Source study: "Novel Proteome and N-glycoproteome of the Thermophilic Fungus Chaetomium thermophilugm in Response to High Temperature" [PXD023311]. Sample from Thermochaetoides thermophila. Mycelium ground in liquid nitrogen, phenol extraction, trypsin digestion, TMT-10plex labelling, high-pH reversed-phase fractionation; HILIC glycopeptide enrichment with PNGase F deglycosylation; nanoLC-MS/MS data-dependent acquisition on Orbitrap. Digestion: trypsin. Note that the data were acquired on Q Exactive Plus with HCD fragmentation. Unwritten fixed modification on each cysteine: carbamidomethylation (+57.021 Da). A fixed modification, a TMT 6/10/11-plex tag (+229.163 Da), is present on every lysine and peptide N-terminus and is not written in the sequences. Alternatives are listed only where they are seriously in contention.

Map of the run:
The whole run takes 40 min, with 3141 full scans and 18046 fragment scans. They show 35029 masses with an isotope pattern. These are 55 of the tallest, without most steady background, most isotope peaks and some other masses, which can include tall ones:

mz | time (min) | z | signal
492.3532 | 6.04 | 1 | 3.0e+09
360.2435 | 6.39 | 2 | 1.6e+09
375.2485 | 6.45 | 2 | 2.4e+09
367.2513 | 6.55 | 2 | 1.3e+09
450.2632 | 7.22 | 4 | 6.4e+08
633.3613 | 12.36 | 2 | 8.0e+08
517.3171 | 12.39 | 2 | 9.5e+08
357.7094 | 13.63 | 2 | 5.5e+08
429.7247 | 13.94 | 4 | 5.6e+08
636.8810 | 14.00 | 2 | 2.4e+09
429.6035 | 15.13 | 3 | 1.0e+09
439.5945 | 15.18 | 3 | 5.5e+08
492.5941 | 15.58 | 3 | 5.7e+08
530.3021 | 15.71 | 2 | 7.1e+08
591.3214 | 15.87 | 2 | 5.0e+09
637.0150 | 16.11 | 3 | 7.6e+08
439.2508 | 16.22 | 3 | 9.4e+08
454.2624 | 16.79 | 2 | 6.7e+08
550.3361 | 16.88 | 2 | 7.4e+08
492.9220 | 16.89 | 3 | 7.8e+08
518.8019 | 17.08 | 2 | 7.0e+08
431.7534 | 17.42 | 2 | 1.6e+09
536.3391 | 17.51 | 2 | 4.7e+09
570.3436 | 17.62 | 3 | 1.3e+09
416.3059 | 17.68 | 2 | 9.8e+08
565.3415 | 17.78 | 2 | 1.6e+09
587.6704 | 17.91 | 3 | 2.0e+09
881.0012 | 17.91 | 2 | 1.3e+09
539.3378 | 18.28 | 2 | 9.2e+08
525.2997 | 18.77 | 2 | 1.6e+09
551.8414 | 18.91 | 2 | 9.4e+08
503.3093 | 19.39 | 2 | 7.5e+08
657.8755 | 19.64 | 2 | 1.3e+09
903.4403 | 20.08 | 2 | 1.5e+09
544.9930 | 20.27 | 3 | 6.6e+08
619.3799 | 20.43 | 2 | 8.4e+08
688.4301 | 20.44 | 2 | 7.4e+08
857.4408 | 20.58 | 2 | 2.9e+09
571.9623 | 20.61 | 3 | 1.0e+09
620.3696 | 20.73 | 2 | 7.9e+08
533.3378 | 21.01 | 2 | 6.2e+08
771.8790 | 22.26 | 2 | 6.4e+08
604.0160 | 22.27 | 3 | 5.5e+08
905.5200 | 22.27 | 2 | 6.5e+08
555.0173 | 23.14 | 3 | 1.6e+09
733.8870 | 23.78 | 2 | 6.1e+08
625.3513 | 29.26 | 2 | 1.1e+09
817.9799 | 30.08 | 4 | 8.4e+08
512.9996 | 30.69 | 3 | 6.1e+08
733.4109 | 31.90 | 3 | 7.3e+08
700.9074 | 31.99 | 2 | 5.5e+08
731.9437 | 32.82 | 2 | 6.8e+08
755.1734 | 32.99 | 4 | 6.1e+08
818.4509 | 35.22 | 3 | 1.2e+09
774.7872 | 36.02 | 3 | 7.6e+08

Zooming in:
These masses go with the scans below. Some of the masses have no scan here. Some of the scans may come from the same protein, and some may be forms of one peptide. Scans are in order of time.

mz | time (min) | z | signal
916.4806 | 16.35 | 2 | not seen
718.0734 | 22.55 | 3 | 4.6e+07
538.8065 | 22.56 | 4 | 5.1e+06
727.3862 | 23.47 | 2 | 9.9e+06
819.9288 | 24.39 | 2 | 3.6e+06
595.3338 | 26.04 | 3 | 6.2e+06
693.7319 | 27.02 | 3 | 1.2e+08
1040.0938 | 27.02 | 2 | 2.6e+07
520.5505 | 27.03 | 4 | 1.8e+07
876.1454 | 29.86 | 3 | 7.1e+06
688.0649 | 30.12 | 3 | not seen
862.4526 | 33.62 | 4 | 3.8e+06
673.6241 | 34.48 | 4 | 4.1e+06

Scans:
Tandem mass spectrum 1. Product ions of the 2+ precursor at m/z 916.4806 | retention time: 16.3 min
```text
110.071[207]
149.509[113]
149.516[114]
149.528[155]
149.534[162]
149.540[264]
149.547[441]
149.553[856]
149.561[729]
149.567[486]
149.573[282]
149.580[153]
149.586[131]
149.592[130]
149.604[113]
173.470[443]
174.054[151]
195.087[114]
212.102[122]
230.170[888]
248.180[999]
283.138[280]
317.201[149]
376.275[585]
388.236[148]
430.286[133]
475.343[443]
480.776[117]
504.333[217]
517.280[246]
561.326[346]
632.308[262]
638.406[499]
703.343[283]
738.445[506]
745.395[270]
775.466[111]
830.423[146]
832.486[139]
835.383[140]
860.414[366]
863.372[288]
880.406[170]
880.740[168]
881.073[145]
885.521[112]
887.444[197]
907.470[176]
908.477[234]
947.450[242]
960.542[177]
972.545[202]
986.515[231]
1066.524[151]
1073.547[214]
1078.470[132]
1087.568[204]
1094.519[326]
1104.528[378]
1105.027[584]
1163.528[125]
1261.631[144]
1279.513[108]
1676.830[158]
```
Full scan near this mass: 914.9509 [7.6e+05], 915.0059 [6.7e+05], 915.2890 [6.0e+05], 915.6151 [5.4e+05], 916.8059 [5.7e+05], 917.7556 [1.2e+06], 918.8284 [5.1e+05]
Best candidate: SAELDDSFPHQK
How sure: confident, 99%
Close rivals: none close
From: Putative dihydroorotate protein (CTHT_0037330, G0S7X5, Chaetomium thermophilum)
Ion assignments: 376.275 is y1, 504.333 is y2, 738.445 is y4, 885.521 is y5, 972.545 is y6, 1087.568 is y7, 317.201 is b1, 388.236 is b2, 517.280 is b3, 745.395 is b5, 860.414 is b6, 947.450 is b7, 1094.519 is b8, 1066.524 is a8, 907.470 is parent-H2O++, 110.071 is imm. H, 230.170 is intact tag

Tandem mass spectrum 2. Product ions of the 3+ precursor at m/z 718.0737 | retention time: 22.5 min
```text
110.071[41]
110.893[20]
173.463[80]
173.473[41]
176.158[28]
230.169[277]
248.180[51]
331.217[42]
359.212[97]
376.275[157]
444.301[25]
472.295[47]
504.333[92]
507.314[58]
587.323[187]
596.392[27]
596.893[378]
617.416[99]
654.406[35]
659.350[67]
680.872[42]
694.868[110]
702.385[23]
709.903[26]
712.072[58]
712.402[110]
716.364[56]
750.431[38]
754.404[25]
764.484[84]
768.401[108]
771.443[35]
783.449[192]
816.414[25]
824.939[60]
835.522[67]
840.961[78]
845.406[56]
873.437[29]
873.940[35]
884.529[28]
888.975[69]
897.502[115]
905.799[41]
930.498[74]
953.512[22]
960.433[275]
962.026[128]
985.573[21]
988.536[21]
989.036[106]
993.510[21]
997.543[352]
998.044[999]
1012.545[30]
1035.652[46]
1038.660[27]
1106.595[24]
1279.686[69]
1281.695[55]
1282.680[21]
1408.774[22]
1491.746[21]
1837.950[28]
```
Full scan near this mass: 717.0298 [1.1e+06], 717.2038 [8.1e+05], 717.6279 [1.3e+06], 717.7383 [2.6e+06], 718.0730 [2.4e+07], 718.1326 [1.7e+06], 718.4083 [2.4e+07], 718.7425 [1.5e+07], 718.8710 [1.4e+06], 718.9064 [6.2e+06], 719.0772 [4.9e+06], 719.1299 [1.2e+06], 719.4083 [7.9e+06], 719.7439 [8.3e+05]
Best candidate: ELDEEDKAFLQK
How sure: confident, 99%
Close rivals: none close
From: Uncharacterized protein (CTHT_0030750, G0S454, Chaetomium thermophilum)
Ion assignments: 376.275 is y1, 504.333 is y2, 617.416 is y3, 764.484 is y4, 835.522 is y5, 596.893 is y6++, 654.406 is y7++, 783.449 is y9++, 840.961 is y10++, 897.502 is y11++, 359.212 is b1, 472.295 is b2, 587.323 is b3, 716.364 is b4, 845.406 is b5, 960.433 is b6, 659.350 is b7++, 694.868 is b8++, 768.401 is b9++, 824.939 is b10++, 888.975 is b11++, 331.217 is a1, 444.301 is a2, 712.072 is parent-H2O+++, 712.402 is parent-NH3+++, 230.169 is intact tag
Looks chimeric with: TLEEIDMK (2+, m/z 718.91): 507.314 is y2, 702.385 is b4, 930.498 is b6, 993.510 is y6, 1106.595 is y7

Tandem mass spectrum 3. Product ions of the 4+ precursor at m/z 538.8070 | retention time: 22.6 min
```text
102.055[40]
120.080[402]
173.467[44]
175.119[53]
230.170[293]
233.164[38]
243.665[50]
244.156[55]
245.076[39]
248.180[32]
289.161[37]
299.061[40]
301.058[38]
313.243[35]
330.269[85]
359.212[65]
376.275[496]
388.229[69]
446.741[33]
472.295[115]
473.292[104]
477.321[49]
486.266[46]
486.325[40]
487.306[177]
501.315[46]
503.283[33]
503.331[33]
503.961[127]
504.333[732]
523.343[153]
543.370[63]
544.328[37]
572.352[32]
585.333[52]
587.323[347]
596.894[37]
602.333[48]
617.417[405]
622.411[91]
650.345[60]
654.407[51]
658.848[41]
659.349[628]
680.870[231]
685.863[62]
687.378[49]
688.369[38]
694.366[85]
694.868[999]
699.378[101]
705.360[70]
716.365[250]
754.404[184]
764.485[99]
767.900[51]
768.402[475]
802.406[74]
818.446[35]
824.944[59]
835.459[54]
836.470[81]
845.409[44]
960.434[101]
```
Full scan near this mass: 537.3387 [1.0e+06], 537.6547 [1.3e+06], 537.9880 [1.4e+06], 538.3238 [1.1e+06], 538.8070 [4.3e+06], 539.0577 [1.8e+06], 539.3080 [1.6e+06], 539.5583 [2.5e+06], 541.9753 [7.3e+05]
The same neutral mass as scan 2, in a different charge state and at about the same time. Recurring here: scan 2's b9++, b10++, y1, y2, y3, y4, y6++ and y7++.
Best candidate: ELDEEDKAFLQK
How sure: confident, 99%
Close rivals: none close
From: Uncharacterized protein (CTHT_0030750, G0S454, Chaetomium thermophilum)
Ion assignments: 376.275 is y1, 504.333 is y2, 617.417 is y3, 764.485 is y4, 596.894 is y6++, 654.407 is y7++, 359.212 is b1, 472.295 is b2, 587.323 is b3, 716.365 is b4, 845.409 is b5, 960.434 is b6, 659.349 is b7++, 694.868 is b8++, 768.402 is b9++, 824.944 is b10++, 486.325 is y2-H2O, 487.306 is y2-NH3, 244.156 is y2-NH3++, 650.345 is b7-H2O++, 685.863 is b8-H2O++, 688.369 is a4, 245.076 is int. DE, 473.292 is int. DK, 544.328 is int. DKA, 602.333 is int. EDK, 102.055 is imm. E, 120.080 is imm. F, 230.170 is intact tag

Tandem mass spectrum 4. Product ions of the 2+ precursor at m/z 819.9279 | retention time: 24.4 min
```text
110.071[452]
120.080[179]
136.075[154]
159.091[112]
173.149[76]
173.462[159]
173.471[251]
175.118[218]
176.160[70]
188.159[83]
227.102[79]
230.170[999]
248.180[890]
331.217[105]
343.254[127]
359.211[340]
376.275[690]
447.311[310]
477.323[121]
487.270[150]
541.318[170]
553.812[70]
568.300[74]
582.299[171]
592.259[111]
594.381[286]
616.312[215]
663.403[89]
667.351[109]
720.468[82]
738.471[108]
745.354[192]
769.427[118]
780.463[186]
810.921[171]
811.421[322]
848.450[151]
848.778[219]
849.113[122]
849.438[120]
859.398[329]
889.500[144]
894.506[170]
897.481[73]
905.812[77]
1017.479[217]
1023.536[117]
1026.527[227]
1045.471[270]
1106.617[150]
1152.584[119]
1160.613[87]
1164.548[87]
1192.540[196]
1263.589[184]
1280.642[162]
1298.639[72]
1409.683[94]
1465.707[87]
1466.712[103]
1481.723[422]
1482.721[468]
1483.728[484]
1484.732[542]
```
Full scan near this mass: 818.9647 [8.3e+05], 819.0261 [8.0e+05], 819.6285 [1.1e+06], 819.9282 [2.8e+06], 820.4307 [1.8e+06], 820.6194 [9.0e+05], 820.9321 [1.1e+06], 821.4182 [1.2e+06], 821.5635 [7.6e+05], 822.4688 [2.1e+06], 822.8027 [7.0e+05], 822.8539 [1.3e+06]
Best candidate: EQEENWFAK
How sure: confident, 99%
Close rivals: none close
From: Uncharacterized protein (CTHT_0035010, G0S6N5, Chaetomium thermophilum)
Ion assignments: 376.275 is y1, 447.311 is y2, 594.381 is y3, 780.463 is y4, 894.506 is y5, 1023.536 is y6, 1152.584 is y7, 1280.642 is y8, 359.211 is b1, 487.270 is b2, 616.312 is b3, 745.354 is b4, 859.398 is b5, 1045.471 is b6, 1192.540 is b7, 1263.589 is b8, 331.217 is a1, 1017.479 is a6, 1164.548 is a7, 810.921 is parent-H2O++, 811.421 is parent-NH3++, 120.080 is imm. F, 159.091 is imm. W, 230.170 is intact tag

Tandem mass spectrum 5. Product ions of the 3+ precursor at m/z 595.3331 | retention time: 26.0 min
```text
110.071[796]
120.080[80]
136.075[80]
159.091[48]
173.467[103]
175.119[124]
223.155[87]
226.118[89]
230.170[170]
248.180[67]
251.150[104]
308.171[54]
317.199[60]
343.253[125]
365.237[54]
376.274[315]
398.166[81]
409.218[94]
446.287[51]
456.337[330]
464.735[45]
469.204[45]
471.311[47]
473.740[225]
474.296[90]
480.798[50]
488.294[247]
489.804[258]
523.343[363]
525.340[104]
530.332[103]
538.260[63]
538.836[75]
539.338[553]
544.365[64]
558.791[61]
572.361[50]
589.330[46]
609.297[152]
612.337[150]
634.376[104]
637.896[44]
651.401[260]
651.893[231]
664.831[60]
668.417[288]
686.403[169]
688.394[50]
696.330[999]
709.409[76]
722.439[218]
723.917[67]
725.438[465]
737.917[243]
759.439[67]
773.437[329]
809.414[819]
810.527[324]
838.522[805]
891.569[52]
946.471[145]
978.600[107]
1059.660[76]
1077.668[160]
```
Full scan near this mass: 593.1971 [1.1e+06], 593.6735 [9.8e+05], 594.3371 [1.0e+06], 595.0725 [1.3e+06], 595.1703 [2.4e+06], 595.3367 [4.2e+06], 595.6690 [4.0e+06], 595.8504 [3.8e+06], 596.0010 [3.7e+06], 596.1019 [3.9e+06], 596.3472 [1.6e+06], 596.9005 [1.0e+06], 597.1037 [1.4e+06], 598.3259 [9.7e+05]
Best candidate: LLPDGLHLSAEAYR
How sure: confident, 99%
Close rivals: none close
From: SGNH hydrolase-type esterase domain-containing protein (CTHT_0024070, G0S548, Chaetomium thermophilum)
Ion assignments: 175.119 is y1, 409.218 is y3, 538.260 is y4, 609.297 is y5, 696.330 is y6, 809.414 is y7, 946.471 is y8, 473.740 is y8++, 558.791 is y10++, 664.831 is y12++, 343.253 is b1, 456.337 is b2, 668.417 is b4, 725.438 is b5, 838.522 is b6, 488.294 is b7++, 688.394 is b11++, 464.735 is y8-H2O++, 810.527 is a6, 589.330 is parent-H2O+++, 223.155 is int. LH-CO, 251.150 is int. LH, 308.171 is int. GLH, 110.071 is imm. H, 136.075 is imm. Y, 230.170 is intact tag

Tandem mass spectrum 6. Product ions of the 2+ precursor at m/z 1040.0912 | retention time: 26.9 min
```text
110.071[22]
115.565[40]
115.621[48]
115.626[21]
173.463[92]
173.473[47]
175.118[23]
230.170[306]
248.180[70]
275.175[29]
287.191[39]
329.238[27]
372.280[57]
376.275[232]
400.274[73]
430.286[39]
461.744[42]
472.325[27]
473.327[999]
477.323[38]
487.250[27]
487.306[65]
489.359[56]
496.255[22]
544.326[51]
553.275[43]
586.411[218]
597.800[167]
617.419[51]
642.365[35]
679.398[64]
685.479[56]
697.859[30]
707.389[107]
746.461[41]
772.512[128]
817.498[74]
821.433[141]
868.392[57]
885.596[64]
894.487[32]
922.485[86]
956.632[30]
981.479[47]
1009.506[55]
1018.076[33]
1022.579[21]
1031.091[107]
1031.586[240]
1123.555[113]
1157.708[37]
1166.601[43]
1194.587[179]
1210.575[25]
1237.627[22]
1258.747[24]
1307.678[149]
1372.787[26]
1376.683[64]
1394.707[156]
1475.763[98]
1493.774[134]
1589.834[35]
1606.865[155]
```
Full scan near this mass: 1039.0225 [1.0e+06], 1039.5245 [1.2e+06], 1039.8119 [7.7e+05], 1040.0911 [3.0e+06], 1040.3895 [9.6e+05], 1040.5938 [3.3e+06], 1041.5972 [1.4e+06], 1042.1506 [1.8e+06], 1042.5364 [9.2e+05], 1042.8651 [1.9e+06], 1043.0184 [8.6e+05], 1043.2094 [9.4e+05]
Best candidate: GLSGYNTSNALSVLPK
How sure: confident, 99%
Close rivals: none close
From: SGNH hydrolase-type esterase domain-containing protein (CTHT_0024070, G0S548, Chaetomium thermophilum)
Ion assignments: 376.275 is y1, 473.327 is y2, 586.411 is y3, 685.479 is y4, 772.512 is y5, 885.596 is y6, 956.632 is y7, 1157.708 is y9, 1258.747 is y10, 1372.787 is y11, 287.191 is b1, 400.274 is b2, 487.306 is b3, 544.326 is b4, 707.389 is b5, 821.433 is b6, 922.485 is b7, 1009.506 is b8, 1123.555 is b9, 1194.587 is b10, 1307.678 is b11, 1394.707 is b12, 1493.774 is b13, 1606.865 is b14, 1475.763 is b13-H2O, 1589.834 is b14-NH3, 372.280 is a2, 679.398 is a5, 894.487 is a7, 1166.601 is a10, 1031.091 is parent-H2O++, 1031.586 is parent-NH3++, 230.170 is intact tag

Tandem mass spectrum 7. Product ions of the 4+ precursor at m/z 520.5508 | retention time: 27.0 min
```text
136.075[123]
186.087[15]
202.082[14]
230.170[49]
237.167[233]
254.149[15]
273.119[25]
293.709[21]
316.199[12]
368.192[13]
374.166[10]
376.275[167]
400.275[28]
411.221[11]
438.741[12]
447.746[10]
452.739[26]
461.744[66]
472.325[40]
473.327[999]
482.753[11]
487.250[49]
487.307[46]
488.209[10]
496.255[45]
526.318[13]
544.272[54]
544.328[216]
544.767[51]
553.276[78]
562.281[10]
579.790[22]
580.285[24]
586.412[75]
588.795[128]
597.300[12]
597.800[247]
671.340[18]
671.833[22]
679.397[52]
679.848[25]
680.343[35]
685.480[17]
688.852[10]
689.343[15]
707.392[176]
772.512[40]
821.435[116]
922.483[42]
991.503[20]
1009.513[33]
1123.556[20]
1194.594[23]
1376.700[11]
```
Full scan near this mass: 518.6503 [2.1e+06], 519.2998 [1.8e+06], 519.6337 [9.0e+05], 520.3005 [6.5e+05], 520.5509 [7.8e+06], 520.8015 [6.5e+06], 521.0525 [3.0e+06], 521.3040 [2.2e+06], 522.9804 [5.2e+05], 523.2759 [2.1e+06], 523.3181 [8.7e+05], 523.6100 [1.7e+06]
Same neutral mass as scan 6, in a different charge state and at about the same time. Recurring here: scan 6's b8, b9, b10, y1, y2, y3, y4 and y5.
Best candidate: GLSGYNTSNALSVLPK
How sure: confident, 99%
Close rivals: none close
From: SGNH hydrolase-type esterase domain-containing protein (CTHT_0024070, G0S548, Chaetomium thermophilum)
Ion assignments: 376.275 is y1, 473.327 is y2, 237.167 is y2++, 586.412 is y3, 293.709 is y3++, 685.480 is y4, 772.512 is y5, 400.275 is b2, 487.307 is b3, 544.328 is b4, 707.392 is b5, 821.435 is b6, 922.483 is b7, 1009.513 is b8, 1123.556 is b9, 1194.594 is b10, 526.318 is b4-H2O, 991.503 is b8-H2O, 1376.700 is b12-H2O, 679.397 is a5, 186.087 is int. NA, 202.082 is int. SN, 273.119 is int. SNA, 374.166 is int. TSNA, 136.075 is imm. Y, 230.170 is intact tag

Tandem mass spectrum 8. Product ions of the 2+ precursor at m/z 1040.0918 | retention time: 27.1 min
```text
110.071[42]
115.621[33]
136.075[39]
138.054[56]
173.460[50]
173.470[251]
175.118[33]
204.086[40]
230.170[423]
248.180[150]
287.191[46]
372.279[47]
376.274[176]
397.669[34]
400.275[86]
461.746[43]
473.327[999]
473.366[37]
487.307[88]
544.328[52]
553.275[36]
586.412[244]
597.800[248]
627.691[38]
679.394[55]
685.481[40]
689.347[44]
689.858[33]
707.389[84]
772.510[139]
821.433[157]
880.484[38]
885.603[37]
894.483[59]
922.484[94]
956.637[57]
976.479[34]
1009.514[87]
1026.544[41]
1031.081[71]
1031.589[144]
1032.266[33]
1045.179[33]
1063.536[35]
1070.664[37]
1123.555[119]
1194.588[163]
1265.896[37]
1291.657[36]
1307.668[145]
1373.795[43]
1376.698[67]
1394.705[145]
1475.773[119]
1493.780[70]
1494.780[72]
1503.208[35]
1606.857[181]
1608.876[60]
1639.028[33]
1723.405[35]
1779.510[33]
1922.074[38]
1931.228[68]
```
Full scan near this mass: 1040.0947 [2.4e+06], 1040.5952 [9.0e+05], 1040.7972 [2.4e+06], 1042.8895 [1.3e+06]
The same precursor as scan 6 and at about the same time. The peaks in common include that scan's b14, y1, y2, y3, y4, y5, y6 and y7.
Best candidate: GLSGYNTSNALSVLPK
How sure: confident, 99%
Close rivals: none close
From: SGNH hydrolase-type esterase domain-containing protein (CTHT_0024070, G0S548, Chaetomium thermophilum)
Ion assignments: 376.274 is y1, 473.327 is y2, 586.412 is y3, 685.481 is y4, 772.510 is y5, 885.603 is y6, 956.637 is y7, 1070.664 is y8, 287.191 is b1, 400.275 is b2, 487.307 is b3, 544.328 is b4, 707.389 is b5, 821.433 is b6, 922.484 is b7, 1009.514 is b8, 1123.555 is b9, 1194.588 is b10, 1307.668 is b11, 1394.705 is b12, 1493.780 is b13, 1606.857 is b14, 1376.698 is b12-H2O, 1475.773 is b13-H2O, 372.279 is a2, 679.394 is a5, 894.483 is a7, 1031.081 is parent-H2O++, 1031.589 is parent-NH3++, 136.075 is imm. Y, 230.170 is intact tag, 1494.780 is b13 iso1

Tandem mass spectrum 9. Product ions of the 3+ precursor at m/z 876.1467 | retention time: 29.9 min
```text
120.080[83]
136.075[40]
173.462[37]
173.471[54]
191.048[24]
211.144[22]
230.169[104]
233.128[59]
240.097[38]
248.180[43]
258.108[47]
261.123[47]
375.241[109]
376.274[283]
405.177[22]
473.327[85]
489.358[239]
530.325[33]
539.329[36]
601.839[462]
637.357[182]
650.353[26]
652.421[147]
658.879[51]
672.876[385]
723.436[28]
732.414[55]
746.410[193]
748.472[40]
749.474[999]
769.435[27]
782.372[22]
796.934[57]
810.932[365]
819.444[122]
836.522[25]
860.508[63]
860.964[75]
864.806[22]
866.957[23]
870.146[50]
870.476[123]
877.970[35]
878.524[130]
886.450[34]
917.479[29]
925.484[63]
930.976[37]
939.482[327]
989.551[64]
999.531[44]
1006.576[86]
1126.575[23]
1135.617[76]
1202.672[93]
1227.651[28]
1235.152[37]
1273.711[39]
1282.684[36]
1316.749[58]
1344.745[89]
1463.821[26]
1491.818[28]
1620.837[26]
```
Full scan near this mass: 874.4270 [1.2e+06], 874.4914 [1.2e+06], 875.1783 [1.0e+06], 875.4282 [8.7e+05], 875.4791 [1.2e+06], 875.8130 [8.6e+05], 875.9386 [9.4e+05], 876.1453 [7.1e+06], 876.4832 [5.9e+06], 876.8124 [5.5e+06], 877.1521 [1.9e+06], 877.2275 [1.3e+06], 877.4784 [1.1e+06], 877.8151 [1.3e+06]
Best candidate: GSRPILSFDAAFEQEPYLK
How sure: confident, 99%
Close rivals: none close
From: Brix domain-containing protein (CTHT_0004820, G0RXZ3, Chaetomium thermophilum)
Ion assignments: 376.274 is y1, 489.358 is y2, 652.421 is y3, 749.474 is y4, 375.241 is y4++, 878.524 is y5, 1006.576 is y6, 1135.617 is y7, 1282.684 is y8, 530.325 is b3, 1202.672 is b9, 601.839 is b9++, 1273.711 is b10, 637.357 is b10++, 1344.745 is b11, 672.876 is b11++, 1491.818 is b12, 746.410 is b12++, 810.932 is b13++, 939.482 is b15++, 860.508 is y5-H2O, 989.551 is y6-NH3, 723.436 is b5-NH3, 836.522 is b6-NH3, 930.976 is b15-NH3++, 1316.749 is a11, 1463.821 is a12, 870.146 is parent-H2O+++, 870.476 is parent-NH3+++, 211.144 is int. PI, 233.128 is int. PY-CO, 240.097 is int. EQ-H2O, 258.108 is int. EQ, 261.123 is int. PY, 405.177 is int. FEQ, 120.080 is imm. F, 136.075 is imm. Y, 230.169 is intact tag

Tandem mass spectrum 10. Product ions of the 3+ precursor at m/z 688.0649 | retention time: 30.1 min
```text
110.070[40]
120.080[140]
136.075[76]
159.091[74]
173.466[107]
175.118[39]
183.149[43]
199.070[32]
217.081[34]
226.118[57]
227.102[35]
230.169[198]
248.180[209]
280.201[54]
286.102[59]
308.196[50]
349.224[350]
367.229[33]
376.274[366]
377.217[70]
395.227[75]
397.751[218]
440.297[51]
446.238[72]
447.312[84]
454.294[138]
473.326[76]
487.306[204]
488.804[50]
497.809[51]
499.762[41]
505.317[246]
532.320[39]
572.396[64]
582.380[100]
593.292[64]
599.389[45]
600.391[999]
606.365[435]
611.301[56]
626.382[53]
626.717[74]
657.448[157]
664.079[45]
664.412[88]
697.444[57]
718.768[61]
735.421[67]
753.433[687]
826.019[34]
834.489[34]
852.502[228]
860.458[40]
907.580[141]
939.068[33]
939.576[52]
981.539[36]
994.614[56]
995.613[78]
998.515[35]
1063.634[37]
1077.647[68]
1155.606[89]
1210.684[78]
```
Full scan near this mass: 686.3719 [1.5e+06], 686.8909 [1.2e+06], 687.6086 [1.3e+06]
Best candidate: VASLPPISSEVFTEK
How sure: confident, 99%
Close rivals: none close
From: Cytoplasmic 60S subunit biogenesis factor REI1 homolog (CTHT_0044240, G0S920, Chaetomium thermophilum)
Ion assignments: 376.274 is y1, 505.317 is y2, 606.365 is y3, 753.433 is y4, 377.217 is y4++, 852.502 is y5, 981.539 is y6, 1155.606 is y8, 487.306 is b3, 600.391 is b4, 697.444 is b5, 907.580 is b7, 994.614 is b8, 1210.684 is b10, 735.421 is y4-H2O, 834.489 is y5-H2O, 582.380 is b4-H2O, 1063.634 is b9-H2O, 572.396 is a4, 199.070 is int. SE-H2O, 217.081 is int. SE, 308.196 is int. LPP, 395.227 is int. SLPP, 611.301 is int. PPISSE, 120.080 is imm. F, 230.169 is intact tag

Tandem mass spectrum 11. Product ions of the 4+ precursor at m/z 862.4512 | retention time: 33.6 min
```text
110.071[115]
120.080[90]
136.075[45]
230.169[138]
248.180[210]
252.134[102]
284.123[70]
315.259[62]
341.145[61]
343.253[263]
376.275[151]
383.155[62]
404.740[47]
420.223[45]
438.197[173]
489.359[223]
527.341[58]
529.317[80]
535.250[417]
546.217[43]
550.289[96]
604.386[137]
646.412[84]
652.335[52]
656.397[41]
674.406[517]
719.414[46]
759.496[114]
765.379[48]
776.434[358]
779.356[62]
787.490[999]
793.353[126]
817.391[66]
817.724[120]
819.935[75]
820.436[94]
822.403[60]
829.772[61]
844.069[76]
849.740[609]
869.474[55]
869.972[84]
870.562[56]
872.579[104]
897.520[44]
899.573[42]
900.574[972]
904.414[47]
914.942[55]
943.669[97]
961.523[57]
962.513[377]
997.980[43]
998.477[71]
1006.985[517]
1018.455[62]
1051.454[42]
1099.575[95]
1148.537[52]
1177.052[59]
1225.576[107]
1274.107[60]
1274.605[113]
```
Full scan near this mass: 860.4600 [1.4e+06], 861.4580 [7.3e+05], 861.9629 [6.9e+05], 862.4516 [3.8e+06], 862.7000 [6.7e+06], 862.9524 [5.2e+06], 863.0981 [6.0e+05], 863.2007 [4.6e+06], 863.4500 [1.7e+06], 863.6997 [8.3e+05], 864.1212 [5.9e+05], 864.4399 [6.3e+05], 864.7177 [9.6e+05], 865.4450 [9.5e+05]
Best candidate: LPSFLLPPGPADPSGQGGPEGFHWGDDLK
How sure: confident, 99%
Close rivals: none close
From: Phospholipase/carboxylesterase/thioesterase domain-containing protein (CTHT_0066650, G0SGK4, Chaetomium thermophilum)
Ion assignments: 376.275 is y1, 489.359 is y2, 604.386 is y3, 719.414 is y4, 776.434 is y5, 962.513 is y6, 1099.575 is y7, 550.289 is y7++, 652.335 is y9++, 765.379 is y11++, 822.403 is y13++, 914.942 is y15++, 1006.985 is y17++, 1148.537 is y20++, 1177.052 is y21++, 1225.576 is y22++, 817.391 is y22+++, 1274.107 is y23++, 849.740 is y23+++, 343.253 is b1, 527.341 is b3, 674.406 is b4, 787.490 is b5, 900.574 is b6, 997.980 is y17-H2O++, 998.477 is y17-NH3++, 656.397 is b4-H2O, 315.259 is a1, 646.412 is a4, 759.496 is a5, 872.579 is a6, 252.134 is int. PPG, 284.123 is int. PAD, 341.145 is int. GPAD, 420.223 is int. PPGPA, 438.197 is int. PGPAD, 535.250 is int. PPGPAD, 110.071 is imm. H, 120.080 is imm. F, 230.169 is intact tag, 817.724 is y22+++ iso1, 1274.605 is y23++ iso1

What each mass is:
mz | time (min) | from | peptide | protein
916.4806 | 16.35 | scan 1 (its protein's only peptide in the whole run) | SAELDDSFPHQK | Putative dihydroorotate protein (G0S7X5) (rests on one peptide)
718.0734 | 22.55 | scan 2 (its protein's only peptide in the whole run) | ELDEEDKAFLQK | Uncharacterized protein (G0S454) (rests on one peptide)
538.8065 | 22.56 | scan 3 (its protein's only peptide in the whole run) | ELDEEDKAFLQK | Uncharacterized protein (G0S454) (rests on one peptide)
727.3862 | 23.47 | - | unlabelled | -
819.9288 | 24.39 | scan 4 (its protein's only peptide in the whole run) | EQEENWFAK | Uncharacterized protein (G0S6N5) (rests on one peptide)
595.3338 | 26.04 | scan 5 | LLPDGLHLSAEAYR | SGNH hydrolase-type esterase domain-containing protein (G0S548)
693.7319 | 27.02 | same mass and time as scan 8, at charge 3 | GLSGYNTSNALSVLPK | SGNH hydrolase-type esterase domain-containing protein (G0S548)
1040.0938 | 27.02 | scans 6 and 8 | GLSGYNTSNALSVLPK | SGNH hydrolase-type esterase domain-containing protein (G0S548)
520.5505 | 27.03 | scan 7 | GLSGYNTSNALSVLPK | SGNH hydrolase-type esterase domain-containing protein (G0S548)
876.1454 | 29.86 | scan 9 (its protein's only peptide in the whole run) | GSRPILSFDAAFEQEPYLK | Brix domain-containing protein (G0RXZ3) (rests on one peptide)
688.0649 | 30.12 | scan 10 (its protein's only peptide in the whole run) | VASLPPISSEVFTEK | CTHT_0044240 (rests on one peptide)
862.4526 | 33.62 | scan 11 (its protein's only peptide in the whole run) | LPSFLLPPGPADPSGQGGPEGFHWGDDLK | Phospholipase/carboxylesterase/thioesterase domain-containing protein (G0SGK4) (rests on one peptide)
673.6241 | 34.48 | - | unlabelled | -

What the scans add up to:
- Scans 5, 6, 7 and 8: 2 peptides of SGNH hydrolase-type esterase domain-containing protein (CTHT_0024070, G0S548, Chaetomium thermophilum). These scans cover residues 46-61 and 212-225 of its 272 residues.